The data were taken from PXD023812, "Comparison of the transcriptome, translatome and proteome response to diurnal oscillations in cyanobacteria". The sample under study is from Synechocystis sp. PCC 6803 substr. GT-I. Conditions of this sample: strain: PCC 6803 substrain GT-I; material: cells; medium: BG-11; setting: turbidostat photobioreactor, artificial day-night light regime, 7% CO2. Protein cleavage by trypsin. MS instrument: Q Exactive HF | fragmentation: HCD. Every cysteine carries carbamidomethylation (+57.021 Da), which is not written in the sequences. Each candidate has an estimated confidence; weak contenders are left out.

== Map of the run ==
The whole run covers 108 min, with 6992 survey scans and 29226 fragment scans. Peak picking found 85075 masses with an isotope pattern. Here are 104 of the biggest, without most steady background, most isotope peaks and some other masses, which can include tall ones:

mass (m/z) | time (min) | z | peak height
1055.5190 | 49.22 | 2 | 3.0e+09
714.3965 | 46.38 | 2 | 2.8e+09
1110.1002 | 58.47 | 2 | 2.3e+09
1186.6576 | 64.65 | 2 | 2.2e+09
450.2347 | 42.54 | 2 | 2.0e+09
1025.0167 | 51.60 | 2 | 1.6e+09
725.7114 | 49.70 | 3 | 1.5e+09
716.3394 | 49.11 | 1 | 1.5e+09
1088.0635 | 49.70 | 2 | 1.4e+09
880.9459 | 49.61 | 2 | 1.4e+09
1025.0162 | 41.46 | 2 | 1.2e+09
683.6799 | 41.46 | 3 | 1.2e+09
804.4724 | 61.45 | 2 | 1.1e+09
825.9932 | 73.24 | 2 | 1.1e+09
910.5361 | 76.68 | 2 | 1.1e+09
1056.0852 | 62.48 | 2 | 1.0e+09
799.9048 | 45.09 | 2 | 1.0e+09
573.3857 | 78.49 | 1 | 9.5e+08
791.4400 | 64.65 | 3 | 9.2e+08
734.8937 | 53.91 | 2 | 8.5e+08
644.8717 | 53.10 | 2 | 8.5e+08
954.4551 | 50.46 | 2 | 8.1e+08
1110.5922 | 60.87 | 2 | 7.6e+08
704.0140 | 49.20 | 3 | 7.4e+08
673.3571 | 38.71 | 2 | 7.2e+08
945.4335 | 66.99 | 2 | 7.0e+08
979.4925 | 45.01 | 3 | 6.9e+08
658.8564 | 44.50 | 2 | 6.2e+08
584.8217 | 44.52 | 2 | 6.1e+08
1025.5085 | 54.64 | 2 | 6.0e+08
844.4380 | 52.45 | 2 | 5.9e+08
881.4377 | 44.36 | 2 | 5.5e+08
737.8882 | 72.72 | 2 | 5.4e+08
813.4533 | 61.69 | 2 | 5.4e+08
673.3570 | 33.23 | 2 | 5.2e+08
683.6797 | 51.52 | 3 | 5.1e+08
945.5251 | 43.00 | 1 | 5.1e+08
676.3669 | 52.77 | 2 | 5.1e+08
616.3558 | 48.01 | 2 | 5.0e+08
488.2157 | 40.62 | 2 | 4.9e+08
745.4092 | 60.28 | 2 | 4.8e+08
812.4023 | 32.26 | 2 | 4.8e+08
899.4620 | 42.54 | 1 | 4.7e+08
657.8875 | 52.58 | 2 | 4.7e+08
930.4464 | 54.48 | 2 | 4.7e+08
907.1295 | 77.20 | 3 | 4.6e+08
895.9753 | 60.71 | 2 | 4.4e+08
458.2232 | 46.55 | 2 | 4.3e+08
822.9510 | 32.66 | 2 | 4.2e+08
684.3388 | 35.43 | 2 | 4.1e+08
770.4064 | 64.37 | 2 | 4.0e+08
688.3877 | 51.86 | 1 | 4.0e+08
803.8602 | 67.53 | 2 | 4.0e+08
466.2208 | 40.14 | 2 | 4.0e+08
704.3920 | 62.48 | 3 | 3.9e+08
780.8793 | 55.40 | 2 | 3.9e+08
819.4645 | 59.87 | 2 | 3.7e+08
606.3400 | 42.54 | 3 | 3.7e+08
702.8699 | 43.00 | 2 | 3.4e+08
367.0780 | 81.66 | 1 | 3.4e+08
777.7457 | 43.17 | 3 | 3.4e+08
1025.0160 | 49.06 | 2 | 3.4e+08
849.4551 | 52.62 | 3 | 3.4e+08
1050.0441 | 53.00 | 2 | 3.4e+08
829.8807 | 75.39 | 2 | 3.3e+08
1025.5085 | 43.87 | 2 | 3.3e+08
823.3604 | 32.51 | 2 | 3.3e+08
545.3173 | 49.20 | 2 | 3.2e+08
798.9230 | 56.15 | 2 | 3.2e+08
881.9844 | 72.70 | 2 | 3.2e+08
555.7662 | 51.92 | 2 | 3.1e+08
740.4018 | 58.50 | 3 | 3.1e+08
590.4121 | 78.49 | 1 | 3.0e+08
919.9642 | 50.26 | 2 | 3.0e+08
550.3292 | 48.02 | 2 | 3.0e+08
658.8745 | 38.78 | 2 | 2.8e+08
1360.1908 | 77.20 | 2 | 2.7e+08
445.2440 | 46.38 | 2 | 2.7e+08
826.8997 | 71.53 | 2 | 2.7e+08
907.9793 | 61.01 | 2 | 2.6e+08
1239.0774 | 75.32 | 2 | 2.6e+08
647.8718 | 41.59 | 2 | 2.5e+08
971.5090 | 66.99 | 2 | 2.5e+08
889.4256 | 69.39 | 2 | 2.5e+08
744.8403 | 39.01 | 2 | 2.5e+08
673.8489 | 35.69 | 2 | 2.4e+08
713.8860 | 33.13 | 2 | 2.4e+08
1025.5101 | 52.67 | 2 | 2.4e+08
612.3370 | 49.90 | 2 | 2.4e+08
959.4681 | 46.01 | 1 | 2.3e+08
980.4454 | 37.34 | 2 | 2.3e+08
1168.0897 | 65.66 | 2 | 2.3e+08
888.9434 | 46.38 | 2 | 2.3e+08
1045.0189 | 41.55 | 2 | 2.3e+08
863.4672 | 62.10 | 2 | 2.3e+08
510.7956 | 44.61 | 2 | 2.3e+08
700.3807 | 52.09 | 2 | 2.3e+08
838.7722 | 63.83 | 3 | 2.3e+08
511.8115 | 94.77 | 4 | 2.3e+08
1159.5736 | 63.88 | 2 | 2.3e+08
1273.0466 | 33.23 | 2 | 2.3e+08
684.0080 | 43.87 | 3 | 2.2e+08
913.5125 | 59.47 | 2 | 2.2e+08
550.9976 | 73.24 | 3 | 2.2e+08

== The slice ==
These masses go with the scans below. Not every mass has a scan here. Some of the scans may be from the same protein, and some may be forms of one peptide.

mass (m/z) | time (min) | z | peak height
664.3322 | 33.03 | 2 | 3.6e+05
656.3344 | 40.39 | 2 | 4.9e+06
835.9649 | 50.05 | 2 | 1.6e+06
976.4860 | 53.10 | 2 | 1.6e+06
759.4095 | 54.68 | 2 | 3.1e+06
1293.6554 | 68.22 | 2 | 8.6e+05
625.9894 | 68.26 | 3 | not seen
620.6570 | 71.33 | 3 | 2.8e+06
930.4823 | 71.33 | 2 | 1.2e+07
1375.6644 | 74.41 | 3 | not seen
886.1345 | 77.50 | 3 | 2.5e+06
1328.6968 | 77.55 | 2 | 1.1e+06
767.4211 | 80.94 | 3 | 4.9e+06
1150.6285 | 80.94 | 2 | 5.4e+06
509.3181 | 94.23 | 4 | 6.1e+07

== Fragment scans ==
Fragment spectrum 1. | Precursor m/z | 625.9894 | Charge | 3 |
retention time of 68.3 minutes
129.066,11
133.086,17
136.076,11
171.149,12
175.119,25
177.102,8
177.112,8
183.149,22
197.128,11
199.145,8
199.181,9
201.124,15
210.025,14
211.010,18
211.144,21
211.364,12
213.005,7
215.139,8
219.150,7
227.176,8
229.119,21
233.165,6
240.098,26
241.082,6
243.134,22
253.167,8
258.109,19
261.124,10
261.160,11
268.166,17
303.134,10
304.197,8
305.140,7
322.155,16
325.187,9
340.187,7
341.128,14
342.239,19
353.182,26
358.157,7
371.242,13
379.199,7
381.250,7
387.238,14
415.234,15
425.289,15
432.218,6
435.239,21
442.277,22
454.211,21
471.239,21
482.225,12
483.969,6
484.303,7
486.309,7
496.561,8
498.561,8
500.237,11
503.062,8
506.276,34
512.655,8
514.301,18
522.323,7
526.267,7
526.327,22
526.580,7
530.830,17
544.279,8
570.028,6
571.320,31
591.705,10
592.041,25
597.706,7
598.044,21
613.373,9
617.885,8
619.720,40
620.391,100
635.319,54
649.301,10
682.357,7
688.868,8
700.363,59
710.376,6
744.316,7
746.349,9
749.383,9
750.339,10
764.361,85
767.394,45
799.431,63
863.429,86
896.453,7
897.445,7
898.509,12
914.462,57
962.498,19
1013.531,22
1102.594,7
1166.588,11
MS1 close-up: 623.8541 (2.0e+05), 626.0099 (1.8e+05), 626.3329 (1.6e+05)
Assigned peaks: 175.119 is y1, 240.098 is b2-H2O, 241.082 is b2-NH3, 258.109 is b2, 268.166 is internal PLG, 322.155 is y2, 340.187 is internal LEP, 353.182 is b3-H2O, 371.242 is y3-CH4SO, 415.234 is internal PLGF, 432.218 is y7++, 435.239 is y3, 442.277 is y4-CH4SO, 482.225 is b4-H2O, 500.237 is b4, 506.276 is y4, 514.301 is internal PLGFV, 571.320 is y5-CH4SO, 613.373 is internal PLGFVV, 635.319 is y5, 688.868 is y12++, 700.363 is y6-CH4SO, 710.376 is b6, 746.349 is y6-H2O, 749.383 is b7-H2O, 764.361 is y6, 767.394 is b7, 799.431 is y7-CH4SO, 863.429 is y7, 896.453 is b8-H2O, 897.445 is b8-NH3, 914.462 is b8, 962.498 is y8, 1013.531 is b9, 1102.594 is y10-CH4SO, 1166.588 is y10
Leading candidate: EQLEPLGFVVEEALM[Oxidation]R
P(correct): 0.99

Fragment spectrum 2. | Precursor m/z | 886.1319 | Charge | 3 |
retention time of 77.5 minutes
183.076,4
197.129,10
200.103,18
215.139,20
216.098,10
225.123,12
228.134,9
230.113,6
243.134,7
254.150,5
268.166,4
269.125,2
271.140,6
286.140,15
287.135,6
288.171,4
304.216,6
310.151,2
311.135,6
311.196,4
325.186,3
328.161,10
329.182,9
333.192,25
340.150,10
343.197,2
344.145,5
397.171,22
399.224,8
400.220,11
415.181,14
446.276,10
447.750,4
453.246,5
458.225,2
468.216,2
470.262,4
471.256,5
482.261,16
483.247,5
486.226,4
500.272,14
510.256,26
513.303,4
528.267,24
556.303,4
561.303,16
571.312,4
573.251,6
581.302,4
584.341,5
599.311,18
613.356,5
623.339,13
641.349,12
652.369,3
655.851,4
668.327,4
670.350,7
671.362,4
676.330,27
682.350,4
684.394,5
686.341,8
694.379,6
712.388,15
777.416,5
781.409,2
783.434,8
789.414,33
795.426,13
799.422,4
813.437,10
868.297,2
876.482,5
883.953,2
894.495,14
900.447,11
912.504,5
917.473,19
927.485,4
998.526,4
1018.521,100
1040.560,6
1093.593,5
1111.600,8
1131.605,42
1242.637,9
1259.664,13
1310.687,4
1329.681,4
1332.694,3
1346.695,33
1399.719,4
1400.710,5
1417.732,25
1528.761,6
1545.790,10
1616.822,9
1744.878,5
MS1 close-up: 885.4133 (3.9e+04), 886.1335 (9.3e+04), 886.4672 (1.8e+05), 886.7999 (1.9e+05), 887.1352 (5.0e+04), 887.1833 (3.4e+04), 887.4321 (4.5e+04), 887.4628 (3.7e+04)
Assigned peaks: 200.103 is internal QA, 215.139 is a2, 216.098 is internal SQ, 225.123 is b2-H2O, 228.134 is internal VQ, 230.113 is internal TQ, 243.134 is b2, 269.125 is internal QAS-H2O, 271.140 is internal AQA, 286.140 is internal LDG, 287.135 is internal QAS, 325.186 is internal QIT-H2O, 328.161 is internal QAQ, 329.182 is internal TVQ, 333.192 is y2, 340.150 is b3-H2O, 343.197 is internal QIT, 344.145 is internal IDD, 397.171 is b4-H2O, 399.224 is internal LDGL, 400.220 is internal ATVQ, 415.181 is b4, 446.276 is y3, 458.225 is internal TQID, 471.256 is internal QITQ, 500.272 is a5, 510.256 is b5-H2O, 528.267 is b5, 561.303 is y4, 613.356 is a6, 623.339 is b6-H2O, 641.349 is b6, 676.330 is y5, 684.394 is a7, 694.379 is b7-H2O, 712.388 is b7, 789.414 is y6, 795.426 is b8-H2O, 813.437 is b8, 894.495 is b9-H2O, 900.447 is y7-NH3, 912.504 is b9, 917.473 is y7, 1018.521 is y8, 1040.560 is b10, 1093.593 is b11-H2O, 1111.600 is b11, 1131.605 is y9, 1242.637 is y10-NH3, 1259.664 is y10, 1310.687 is b13, 1346.695 is y11, 1399.719 is y12-H2O, 1400.710 is y12-NH3, 1417.732 is y12, 1528.761 is y13-NH3, 1545.790 is y13, 1616.822 is y14, 1744.878 is y15
Leading candidate: ELDGLLATVQAQASQITQIDDLWK
P(correct): 0.99

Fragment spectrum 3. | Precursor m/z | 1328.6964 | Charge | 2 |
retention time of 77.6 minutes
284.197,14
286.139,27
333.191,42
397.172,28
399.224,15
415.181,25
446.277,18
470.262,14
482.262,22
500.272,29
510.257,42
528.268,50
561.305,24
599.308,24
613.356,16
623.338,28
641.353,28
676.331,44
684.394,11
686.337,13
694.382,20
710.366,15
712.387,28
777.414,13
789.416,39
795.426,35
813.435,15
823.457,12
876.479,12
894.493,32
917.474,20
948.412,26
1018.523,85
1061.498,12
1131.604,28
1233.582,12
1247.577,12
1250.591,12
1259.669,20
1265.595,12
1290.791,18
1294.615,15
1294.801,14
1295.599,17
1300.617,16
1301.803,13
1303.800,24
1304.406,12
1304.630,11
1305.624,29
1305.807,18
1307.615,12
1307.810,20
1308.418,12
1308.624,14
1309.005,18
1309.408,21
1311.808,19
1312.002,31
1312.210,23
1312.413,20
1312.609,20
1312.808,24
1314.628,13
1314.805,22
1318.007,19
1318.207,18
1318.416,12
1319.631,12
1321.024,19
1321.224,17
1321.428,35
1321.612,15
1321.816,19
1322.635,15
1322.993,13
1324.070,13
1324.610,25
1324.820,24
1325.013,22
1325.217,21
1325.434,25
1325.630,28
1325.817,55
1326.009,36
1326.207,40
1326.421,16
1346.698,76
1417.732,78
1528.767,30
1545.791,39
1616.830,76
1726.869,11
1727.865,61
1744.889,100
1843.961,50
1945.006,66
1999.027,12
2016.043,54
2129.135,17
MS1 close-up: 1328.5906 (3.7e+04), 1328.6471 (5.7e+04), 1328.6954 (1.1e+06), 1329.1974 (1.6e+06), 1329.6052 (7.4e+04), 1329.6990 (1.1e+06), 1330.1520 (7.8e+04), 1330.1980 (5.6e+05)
The same neutral mass as scan 2, in a different charge state and at about the same time. Shared peaks include scan 2's y8, y9, y10, y11, y12, y13, y14 and y15.
Assigned peaks: 284.197 is internal GLL, 286.139 is internal LDG, 333.191 is y2, 397.172 is b4-H2O, 399.224 is internal LDGL, 415.181 is b4, 446.277 is y3, 500.272 is a5, 510.257 is b5-H2O, 528.268 is b5, 561.305 is y4, 613.356 is a6, 623.338 is b6-H2O, 641.353 is b6, 676.331 is y5, 684.394 is a7, 694.382 is b7-H2O, 712.387 is b7, 789.416 is y6, 795.426 is b8-H2O, 813.435 is b8, 894.493 is b9-H2O, 917.474 is y7, 1018.523 is y8, 1131.604 is y9, 1259.669 is y10, 1346.698 is y11, 1417.732 is y12, 1528.767 is y13-NH3, 1545.791 is y13, 1616.830 is y14, 1726.869 is y15-H2O, 1727.865 is y15-NH3, 1744.889 is y15, 1843.961 is y16, 1945.006 is y17, 1999.027 is y18-NH3, 2016.043 is y18, 2129.135 is y19
Leading candidate: ELDGLLATVQAQASQITQIDDLWK
P(correct): 0.99

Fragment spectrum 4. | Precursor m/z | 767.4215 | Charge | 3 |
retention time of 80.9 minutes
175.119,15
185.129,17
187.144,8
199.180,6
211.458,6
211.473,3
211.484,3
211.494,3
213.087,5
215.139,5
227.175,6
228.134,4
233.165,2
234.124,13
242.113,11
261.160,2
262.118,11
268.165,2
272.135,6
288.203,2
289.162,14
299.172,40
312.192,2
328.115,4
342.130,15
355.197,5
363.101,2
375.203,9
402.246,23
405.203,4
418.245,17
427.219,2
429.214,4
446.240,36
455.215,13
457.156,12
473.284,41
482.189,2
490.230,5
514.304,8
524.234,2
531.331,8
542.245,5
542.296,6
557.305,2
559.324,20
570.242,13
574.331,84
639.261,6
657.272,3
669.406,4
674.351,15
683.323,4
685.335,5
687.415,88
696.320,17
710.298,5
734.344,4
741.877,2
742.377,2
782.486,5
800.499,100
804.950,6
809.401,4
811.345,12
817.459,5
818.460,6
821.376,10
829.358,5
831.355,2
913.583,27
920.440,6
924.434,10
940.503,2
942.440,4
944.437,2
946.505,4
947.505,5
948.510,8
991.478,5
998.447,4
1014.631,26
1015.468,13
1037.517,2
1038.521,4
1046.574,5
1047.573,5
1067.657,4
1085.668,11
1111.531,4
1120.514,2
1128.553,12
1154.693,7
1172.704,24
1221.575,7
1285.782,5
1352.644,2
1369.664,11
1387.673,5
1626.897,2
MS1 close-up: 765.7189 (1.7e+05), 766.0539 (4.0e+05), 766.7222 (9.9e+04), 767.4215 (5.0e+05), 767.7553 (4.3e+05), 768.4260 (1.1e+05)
Assigned peaks: 175.119 is y1, 185.129 is b2, 187.144 is internal TI-CO, 199.180 is internal IL-CO, 213.087 is internal DP, 215.139 is internal TI, 227.175 is internal IL, 228.134 is internal LN, 233.165 is internal FI-CO, 234.124 is internal NF-CO, 261.160 is internal FI, 262.118 is internal NF, 272.135 is y2-NH3, 289.162 is y2, 299.172 is b3, 328.115 is internal DPD, 342.130 is internal PDE, 375.203 is internal LNF, 402.246 is y3, 418.245 is a4, 429.214 is b4-NH3, 446.240 is b4, 455.215 is internal PDEI, 457.156 is internal DPDE, 473.284 is y4, 490.230 is internal NFID, 531.331 is a5, 542.245 is internal PDEIS, 542.296 is b5-NH3, 557.305 is y5-NH3, 559.324 is b5, 574.331 is y5, 669.406 is y6-H2O, 674.351 is b6, 687.415 is y6, 782.486 is y7-H2O, 800.499 is y7, 804.950 is y15-H2O++, 913.583 is y8, 998.447 is b9-NH3, 1014.631 is y9, 1015.468 is b9, 1067.657 is y10-H2O, 1085.668 is y10, 1111.531 is b10-NH3, 1128.553 is b10, 1154.693 is y11-H2O, 1172.704 is y11, 1285.782 is y12, 1369.664 is b13-H2O, 1387.673 is b13, 1626.897 is y15
Leading candidate: ALNFIDPDEISATILLTALNR
P(correct): 0.99

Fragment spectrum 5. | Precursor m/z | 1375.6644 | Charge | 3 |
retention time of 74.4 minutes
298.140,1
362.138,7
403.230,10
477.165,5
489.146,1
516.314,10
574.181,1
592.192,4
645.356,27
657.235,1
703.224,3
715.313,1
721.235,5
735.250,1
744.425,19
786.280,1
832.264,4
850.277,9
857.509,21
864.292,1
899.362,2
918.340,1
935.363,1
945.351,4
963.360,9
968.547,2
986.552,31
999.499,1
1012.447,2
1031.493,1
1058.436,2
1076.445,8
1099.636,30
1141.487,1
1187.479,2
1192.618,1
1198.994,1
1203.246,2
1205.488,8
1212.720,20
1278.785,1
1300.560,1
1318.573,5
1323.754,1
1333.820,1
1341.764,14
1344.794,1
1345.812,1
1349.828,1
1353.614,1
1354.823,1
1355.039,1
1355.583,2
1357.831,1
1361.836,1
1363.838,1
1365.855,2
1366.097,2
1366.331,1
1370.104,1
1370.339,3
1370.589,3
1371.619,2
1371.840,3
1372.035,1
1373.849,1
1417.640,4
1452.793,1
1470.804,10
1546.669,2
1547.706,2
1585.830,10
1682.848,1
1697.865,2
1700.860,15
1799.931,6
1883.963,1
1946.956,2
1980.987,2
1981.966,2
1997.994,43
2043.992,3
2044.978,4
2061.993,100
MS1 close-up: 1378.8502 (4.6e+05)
Assigned peaks: 298.140 is b5-H2O++, 1031.493 is b18++, 1799.931 is y17, 1946.956 is y18, 1997.994 is y36++, 2043.992 is b18-H2O, 2044.978 is b18-NH3, 2061.993 is b18
Leading candidate: QACRPDQRTSVPNFYLAGDFTMQKYLGSMEGAVLSGK as its M+2 isotope
P(correct): 0.20
Competing matches: QACRPDQRTSVPN[Deamidated]FYLAGDFTMQKYLGSMEGAVLSGK as its M+1 isotope 0.10; other 0.70

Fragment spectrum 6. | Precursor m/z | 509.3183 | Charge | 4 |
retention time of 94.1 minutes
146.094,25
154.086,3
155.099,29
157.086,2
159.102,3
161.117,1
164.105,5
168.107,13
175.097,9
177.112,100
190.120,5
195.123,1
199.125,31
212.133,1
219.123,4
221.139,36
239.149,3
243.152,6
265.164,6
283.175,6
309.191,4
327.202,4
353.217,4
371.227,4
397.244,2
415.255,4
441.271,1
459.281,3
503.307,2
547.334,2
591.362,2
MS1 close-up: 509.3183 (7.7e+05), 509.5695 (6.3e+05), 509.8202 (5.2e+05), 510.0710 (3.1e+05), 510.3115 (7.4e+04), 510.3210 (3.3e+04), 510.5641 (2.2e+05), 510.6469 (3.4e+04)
Assigned peaks: none
Leading candidate: unknown

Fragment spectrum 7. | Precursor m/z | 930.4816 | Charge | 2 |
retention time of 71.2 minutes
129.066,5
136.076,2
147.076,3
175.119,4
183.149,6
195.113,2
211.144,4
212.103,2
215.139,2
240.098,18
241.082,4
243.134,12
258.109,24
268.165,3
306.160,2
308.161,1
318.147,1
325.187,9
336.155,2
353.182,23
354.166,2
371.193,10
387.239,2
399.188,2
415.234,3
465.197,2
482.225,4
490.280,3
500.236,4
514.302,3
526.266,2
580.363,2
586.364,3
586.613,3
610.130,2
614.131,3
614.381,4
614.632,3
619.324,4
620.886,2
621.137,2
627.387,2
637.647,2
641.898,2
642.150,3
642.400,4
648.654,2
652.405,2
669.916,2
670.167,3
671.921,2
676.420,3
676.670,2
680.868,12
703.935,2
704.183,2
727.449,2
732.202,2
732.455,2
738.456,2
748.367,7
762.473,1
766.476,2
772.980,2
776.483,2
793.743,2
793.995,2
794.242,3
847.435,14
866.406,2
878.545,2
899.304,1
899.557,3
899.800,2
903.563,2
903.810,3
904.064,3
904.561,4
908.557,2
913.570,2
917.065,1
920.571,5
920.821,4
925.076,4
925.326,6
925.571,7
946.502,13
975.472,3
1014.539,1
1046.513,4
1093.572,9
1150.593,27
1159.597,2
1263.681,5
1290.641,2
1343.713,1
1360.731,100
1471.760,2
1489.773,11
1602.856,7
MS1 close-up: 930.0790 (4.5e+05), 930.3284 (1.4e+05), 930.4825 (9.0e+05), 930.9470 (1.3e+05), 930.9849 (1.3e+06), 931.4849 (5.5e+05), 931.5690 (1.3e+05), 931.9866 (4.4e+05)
Against scan 1, this peptide measures about 16.00 Da lighter. The peaks in common include that scan's b2, b4 and y1. Shifted by that mass: scan 1's y2 to 306.160, y4 to 490.280, y5 to 619.324, y6 to 748.367, y7 to 847.435.
Assigned peaks: 175.119 is y1, 183.149 is internal PL-CO, 211.144 is internal PL, 215.139 is internal LE-CO, 240.098 is b2-H2O, 241.082 is b2-NH3, 243.134 is internal LE, 258.109 is b2, 268.165 is internal PLG, 306.160 is y2, 353.182 is b3-H2O, 354.166 is b3-NH3, 371.193 is b3, 415.234 is internal PLGF, 482.225 is b4-H2O, 490.280 is y4, 500.236 is b4, 514.302 is internal PLGFV, 619.324 is y5, 680.868 is y12++, 748.367 is y6, 847.435 is y7, 946.502 is y8, 1093.572 is y9, 1150.593 is y10, 1263.681 is y11, 1343.713 is y12-NH3, 1360.731 is y12, 1471.760 is y13-H2O, 1489.773 is y13, 1602.856 is y14
Leading candidate: EQLEPLGFVVEEALMR
P(correct): 0.99

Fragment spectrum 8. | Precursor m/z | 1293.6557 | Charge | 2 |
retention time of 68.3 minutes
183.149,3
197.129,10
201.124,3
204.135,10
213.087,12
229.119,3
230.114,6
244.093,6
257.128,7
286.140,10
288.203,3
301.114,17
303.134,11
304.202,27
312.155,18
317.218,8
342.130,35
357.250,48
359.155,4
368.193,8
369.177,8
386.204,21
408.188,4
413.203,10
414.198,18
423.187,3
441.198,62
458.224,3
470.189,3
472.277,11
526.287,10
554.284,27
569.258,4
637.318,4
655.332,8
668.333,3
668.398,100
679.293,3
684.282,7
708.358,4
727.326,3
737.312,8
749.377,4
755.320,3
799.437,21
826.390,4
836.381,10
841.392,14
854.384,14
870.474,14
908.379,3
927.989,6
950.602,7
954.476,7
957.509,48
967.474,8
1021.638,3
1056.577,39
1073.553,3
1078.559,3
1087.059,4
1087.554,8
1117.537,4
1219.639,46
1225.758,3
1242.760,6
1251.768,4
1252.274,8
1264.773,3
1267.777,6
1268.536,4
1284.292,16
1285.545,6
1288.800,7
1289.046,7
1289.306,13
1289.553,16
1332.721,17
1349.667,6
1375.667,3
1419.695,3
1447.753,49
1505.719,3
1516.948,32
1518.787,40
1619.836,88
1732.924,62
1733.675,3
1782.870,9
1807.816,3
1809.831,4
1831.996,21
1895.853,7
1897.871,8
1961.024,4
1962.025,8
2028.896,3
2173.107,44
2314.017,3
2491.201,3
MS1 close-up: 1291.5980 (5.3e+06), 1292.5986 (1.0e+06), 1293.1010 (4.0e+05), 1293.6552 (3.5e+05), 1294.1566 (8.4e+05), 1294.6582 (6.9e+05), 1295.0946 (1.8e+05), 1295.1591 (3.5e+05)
Assigned peaks: 197.129 is internal PV, 201.124 is internal LD-CO, 213.087 is internal PD, 229.119 is internal LD, 244.093 is internal DGA, 286.140 is b3, 312.155 is internal PVD, 342.130 is internal PDE, 357.250 is y3, 386.204 is a5, 414.198 is b5, 441.198 is internal PDEV, 472.277 is y4, 554.284 is internal PDEVI, 655.332 is internal PDEVIT, 668.398 is y6, 727.326 is a8, 737.312 is b8-H2O, 755.320 is b8, 799.437 is y7, 826.390 is a9, 836.381 is b9-H2O, 854.384 is b9, 870.474 is y8, 957.509 is y9, 967.474 is b10, 1056.577 is y10, 1087.059 is y20++, 1087.554 is y20++ iso1, 1219.639 is y11, 1332.721 is y12, 1349.667 is b14-H2O, 1447.753 is y13, 1518.787 is y14, 1619.836 is y15, 1732.924 is y16, 1831.996 is y17, 1961.024 is y18, 1962.025 is y18 iso1, 2173.107 is y20
Leading candidate: GLDGAPDEVITADLYVSAMPVDPLK
P(correct): 0.99

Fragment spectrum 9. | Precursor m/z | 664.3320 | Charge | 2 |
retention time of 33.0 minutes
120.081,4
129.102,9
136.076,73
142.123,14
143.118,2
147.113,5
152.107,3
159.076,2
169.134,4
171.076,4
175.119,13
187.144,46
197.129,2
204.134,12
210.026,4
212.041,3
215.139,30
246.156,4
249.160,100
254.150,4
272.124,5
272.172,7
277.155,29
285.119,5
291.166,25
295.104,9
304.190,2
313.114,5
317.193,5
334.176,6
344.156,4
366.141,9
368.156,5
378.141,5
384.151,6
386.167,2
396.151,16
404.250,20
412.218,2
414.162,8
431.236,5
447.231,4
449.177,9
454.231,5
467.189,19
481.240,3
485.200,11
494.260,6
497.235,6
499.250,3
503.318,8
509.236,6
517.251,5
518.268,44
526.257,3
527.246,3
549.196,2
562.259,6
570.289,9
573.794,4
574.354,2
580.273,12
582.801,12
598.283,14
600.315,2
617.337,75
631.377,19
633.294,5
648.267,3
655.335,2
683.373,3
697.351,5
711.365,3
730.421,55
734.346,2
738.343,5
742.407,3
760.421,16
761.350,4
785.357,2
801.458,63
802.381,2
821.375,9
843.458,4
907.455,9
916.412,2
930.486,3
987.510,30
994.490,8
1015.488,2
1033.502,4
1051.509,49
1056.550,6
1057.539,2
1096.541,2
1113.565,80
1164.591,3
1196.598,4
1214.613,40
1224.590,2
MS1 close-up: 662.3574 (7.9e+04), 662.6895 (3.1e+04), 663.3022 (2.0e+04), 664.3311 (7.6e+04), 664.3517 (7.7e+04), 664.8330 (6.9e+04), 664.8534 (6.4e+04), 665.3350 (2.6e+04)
Assigned peaks: 129.102 is y1-H2O, 136.076 is imm Y, 147.113 is y1, 204.134 is y2, 249.160 is a2, 277.155 is b2, 291.166 is y3, 334.176 is b3, 404.250 is y4, 454.231 is y9++, 494.260 is y11-CH4SO++, 503.318 is y5, 517.251 is y11-H2O++, 526.257 is y11++, 573.794 is y12-H2O++, 574.354 is y6, 582.801 is y12++, 631.377 is y7, 742.407 is y8-H2O, 760.421 is y8, 761.350 is b8-CH4SO, 843.458 is y9-CH4SO, 907.455 is y9, 930.486 is y10-CH4SO, 987.510 is y11-CH4SO, 994.490 is y10, 1033.502 is y11-H2O, 1051.509 is y11, 1164.591 is y12
Leading candidate: YLGSM[Oxidation]EGAVLSGK
P(correct): 0.99

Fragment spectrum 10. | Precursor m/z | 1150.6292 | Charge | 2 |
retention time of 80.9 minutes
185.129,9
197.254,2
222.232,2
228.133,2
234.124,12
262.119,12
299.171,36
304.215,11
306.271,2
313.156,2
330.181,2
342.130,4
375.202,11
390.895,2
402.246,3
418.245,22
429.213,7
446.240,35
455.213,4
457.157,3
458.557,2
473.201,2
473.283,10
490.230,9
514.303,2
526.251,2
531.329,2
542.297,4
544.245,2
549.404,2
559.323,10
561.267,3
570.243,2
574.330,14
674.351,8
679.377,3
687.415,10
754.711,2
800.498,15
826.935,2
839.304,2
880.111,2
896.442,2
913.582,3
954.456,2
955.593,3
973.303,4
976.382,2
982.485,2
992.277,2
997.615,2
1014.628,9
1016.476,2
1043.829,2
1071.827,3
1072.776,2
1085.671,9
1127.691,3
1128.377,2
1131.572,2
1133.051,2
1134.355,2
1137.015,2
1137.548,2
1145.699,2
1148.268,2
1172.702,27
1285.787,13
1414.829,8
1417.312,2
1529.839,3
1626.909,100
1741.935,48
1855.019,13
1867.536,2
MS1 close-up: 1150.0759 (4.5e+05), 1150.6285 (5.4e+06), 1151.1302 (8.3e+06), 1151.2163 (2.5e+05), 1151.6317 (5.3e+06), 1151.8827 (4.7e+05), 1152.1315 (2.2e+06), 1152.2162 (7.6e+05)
Same neutral mass as scan 4, at another charge and at about the same time. The peaks in common include scan 4's y6, y7, y8, y9, y10, y11, y12 and y15.
Assigned peaks: 185.129 is b2, 228.133 is internal LN, 234.124 is internal NF-CO, 262.119 is internal NF, 299.171 is b3, 342.130 is internal PDE, 375.202 is internal LNF, 402.246 is y3, 418.245 is a4, 429.213 is b4-NH3, 446.240 is b4, 455.213 is internal PDEI, 457.157 is internal DPDE, 473.283 is y4, 490.230 is internal NFID, 531.329 is a5, 542.297 is b5-NH3, 559.323 is b5, 574.330 is y5, 674.351 is b6, 687.415 is y6, 800.498 is y7, 913.582 is y8, 1014.628 is y9, 1085.671 is y10, 1172.702 is y11, 1285.787 is y12, 1414.829 is y13, 1626.909 is y15, 1741.935 is y16, 1855.019 is y17
Leading candidate: ALNFIDPDEISATILLTALNR
P(correct): 0.99

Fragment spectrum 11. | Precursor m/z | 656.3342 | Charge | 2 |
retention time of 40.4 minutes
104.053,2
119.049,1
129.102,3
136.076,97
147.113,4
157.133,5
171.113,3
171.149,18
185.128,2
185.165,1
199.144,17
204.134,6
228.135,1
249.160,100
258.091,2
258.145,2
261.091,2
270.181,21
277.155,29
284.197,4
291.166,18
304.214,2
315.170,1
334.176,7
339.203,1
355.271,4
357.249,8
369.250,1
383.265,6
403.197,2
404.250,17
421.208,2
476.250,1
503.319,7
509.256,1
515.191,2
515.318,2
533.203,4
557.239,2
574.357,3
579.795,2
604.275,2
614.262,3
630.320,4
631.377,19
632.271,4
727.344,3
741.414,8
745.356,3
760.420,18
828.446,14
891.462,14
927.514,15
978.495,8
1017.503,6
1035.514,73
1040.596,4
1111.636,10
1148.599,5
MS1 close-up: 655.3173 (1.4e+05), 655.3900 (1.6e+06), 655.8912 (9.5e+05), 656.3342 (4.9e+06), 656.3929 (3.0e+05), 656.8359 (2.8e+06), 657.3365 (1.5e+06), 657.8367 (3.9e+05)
Relative to scan 9, the neutral mass is about 16.00 Da lighter. Shared peaks include scan 9's y1, y2, y3, y4, y5, y6, y7 and y8. Moved by the same mass: that scan's y9 to 891.462, y10 to 978.495, y11 to 1035.514, y12 to 1148.599.
Assigned peaks: 104.053 is imm M, 129.102 is y1-H2O, 136.076 is imm Y, 147.113 is y1, 171.113 is internal LG, 204.134 is y2, 228.135 is internal GAV, 249.160 is a2, 258.145 is internal LGS, 261.091 is internal ME, 277.155 is b2, 284.197 is internal AVL, 291.166 is y3, 334.176 is b3, 403.197 is b4-H2O, 404.250 is y4, 421.208 is b4, 503.319 is y5, 509.256 is y11-H2O++, 574.357 is y6, 631.377 is y7, 760.420 is y8, 891.462 is y9, 978.495 is y10, 1017.503 is y11-H2O, 1035.514 is y11, 1148.599 is y12
Leading candidate: YLGSMEGAVLSGK
P(correct): 0.99
Likely interfering peptide: VVAIVSPESAPIK, charge 2, m/z 655.39; its peaks: 199.144 is b2, 270.181 is b3, 357.249 is y3, 383.265 is b4, 515.318 is y5, 741.414 is y7, 828.446 is y8, 927.514 is y9, 1040.596 is y10, 1111.636 is y11

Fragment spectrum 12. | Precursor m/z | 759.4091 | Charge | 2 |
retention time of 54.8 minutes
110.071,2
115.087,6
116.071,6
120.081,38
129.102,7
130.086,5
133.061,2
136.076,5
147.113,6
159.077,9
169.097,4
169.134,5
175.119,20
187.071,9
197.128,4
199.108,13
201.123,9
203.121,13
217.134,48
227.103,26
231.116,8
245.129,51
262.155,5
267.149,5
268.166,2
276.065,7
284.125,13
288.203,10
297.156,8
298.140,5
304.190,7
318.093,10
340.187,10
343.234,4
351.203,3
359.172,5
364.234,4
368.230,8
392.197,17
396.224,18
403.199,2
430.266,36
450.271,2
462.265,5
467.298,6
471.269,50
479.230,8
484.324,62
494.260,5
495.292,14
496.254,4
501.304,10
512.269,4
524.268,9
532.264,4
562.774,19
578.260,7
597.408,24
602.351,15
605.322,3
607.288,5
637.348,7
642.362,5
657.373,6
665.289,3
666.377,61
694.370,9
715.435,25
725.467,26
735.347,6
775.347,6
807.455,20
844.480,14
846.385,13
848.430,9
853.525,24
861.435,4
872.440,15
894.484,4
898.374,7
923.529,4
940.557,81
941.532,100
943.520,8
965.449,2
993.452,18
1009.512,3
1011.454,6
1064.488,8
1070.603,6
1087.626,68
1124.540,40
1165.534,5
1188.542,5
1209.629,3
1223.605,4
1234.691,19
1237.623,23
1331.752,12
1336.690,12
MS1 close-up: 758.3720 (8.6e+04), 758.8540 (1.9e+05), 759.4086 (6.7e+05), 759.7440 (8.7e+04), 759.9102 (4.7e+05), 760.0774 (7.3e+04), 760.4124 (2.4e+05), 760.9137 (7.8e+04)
Assigned peaks: 120.081 is imm F, 159.077 is a2, 175.119 is y1, 187.071 is b2, 284.125 is b3, 288.203 is y2, 392.197 is internal PFF, 462.265 is y8-NH3++, 467.298 is y4-NH3, 479.230 is internal PFFS, 484.324 is y4, 578.260 is b5, 597.408 is y5, 607.288 is internal PFFSQ, 657.373 is y11-H2O++, 665.289 is b6, 666.377 is y11++, 725.467 is y6, 735.347 is internal PFFSQQ, 775.347 is b7-H2O, 853.525 is y7, 923.529 is y8-NH3, 940.557 is y8, 1070.603 is y9-NH3, 1087.626 is y9, 1234.691 is y10, 1331.752 is y11
Leading candidate: GEPFFSQQLPVLR
P(correct): 0.99
Likely interfering peptide: LLHCLGLSDDLVPELTAPSVK, charge 3, m/z 759.74; its peaks: 147.113 is y1, 364.234 is b3, 430.266 is y4, 501.304 is y5, 524.268 is b4, 602.351 is y6, 637.348 is b5, 694.370 is b6, 715.435 is y7, 807.455 is b7, 844.480 is y8, 894.484 is b8, 941.532 is y9, 1009.512 is b9, 1124.540 is b10, 1237.623 is b11, 1336.690 is b12

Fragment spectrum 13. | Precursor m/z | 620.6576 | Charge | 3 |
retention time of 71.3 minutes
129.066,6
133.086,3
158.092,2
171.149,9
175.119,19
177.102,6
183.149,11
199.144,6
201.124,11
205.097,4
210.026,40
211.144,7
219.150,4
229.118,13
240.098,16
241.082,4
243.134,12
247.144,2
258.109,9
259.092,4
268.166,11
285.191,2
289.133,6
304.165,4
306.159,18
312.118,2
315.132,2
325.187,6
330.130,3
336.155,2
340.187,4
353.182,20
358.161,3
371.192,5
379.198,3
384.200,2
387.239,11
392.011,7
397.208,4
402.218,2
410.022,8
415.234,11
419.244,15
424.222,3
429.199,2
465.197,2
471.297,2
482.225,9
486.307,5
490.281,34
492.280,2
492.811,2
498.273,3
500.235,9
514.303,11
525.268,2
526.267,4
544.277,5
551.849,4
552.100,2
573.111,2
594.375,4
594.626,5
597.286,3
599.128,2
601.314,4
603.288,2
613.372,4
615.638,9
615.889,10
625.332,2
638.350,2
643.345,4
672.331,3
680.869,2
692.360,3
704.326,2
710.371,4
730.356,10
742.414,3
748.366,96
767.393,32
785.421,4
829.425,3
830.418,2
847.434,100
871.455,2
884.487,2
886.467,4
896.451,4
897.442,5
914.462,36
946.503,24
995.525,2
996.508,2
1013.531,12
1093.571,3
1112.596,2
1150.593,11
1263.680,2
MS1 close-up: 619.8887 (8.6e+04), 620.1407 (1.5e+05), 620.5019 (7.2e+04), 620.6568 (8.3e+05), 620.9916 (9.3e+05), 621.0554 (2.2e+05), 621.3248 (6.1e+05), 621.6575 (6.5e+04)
The same neutral mass as scan 7, at another charge and at about the same time. The peaks in common include that scan's y4, y6, y7, y8, y9, y10, y11 and y12++.
Assigned peaks: 158.092 is y1-NH3, 171.149 is internal VV-CO, 175.119 is y1, 177.102 is internal GF-CO, 183.149 is internal PL-CO, 199.144 is internal VV, 201.124 is internal VE-CO, 205.097 is internal GF, 211.144 is internal PL, 219.150 is internal FV-CO, 229.118 is internal VE, 240.098 is b2-H2O, 241.082 is b2-NH3, 243.134 is internal LE, 247.144 is internal FV, 258.109 is b2, 259.092 is internal EE, 268.166 is internal PLG, 289.133 is y2-NH3, 304.165 is internal GFV, 306.159 is y2, 312.118 is internal EEA-H2O, 330.130 is internal EEA, 340.187 is internal LEP, 353.182 is b3-H2O, 358.161 is internal VEE, 371.192 is b3, 397.208 is internal EPLG, 402.218 is y3-NH3, 415.234 is internal PLGF, 419.244 is y3, 424.222 is y7++, 429.199 is internal VEEA, 482.225 is b4-H2O, 490.281 is y4, 500.235 is b4, 514.303 is internal PLGFV, 597.286 is b5, 601.314 is y5-H2O, 613.372 is internal PLGFVV, 680.869 is y12++, 692.360 is b6-H2O, 710.371 is b6, 730.356 is y6-H2O, 748.366 is y6, 767.393 is b7, 829.425 is y7-H2O, 847.434 is y7, 886.467 is a8, 896.451 is b8-H2O, 897.442 is b8-NH3, 914.462 is b8, 946.503 is y8, 995.525 is b9-H2O, 996.508 is b9-NH3, 1013.531 is b9, 1093.571 is y9, 1112.596 is b10, 1150.593 is y10, 1263.680 is y11
Leading candidate: EQLEPLGFVVEEALMR
P(correct): 0.99

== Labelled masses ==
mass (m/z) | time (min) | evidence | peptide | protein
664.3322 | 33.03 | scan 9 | YLGSM[Oxidation]EGAVLSGK | pds
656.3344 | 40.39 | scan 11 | YLGSMEGAVLSGK | pds
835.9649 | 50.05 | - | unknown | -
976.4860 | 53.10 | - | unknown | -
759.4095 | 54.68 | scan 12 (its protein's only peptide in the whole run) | GEPFFSQQLPVLR | Slr1579 protein (P74611) (rests on one peptide)
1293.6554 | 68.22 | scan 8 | GLDGAPDEVITADLYVSAMPVDPLK | pds
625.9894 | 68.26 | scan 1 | EQLEPLGFVVEEALM[Oxidation]R | Slr1768 protein (P73049)
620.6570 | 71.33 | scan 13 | EQLEPLGFVVEEALMR | Slr1768 protein (P73049)
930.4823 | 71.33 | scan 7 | EQLEPLGFVVEEALMR | Slr1768 protein (P73049)
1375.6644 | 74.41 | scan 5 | QACRPDQRTSVPNFYLAGDFTMQKYLGSMEGAVLSGK as its M+2 isotope (only a guess) | pds, if the peptide is right
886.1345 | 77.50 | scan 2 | ELDGLLATVQAQASQITQIDDLWK | frp
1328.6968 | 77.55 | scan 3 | ELDGLLATVQAQASQITQIDDLWK | frp
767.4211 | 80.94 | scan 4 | ALNFIDPDEISATILLTALNR | pds
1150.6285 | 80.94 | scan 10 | ALNFIDPDEISATILLTALNR | pds
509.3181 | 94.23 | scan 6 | probably a PEG-type polymer or detergent, one of a series 44.026 Da apart in neutral mass | -

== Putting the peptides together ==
- Scans 4, 8, 9, 10 and 11: 3 peptides of Phytoene dehydrogenase (pds, P29273). These scans cover residues 175-195, 255-279 and 435-447 of its 472 residues. Scan 5 may belong here too.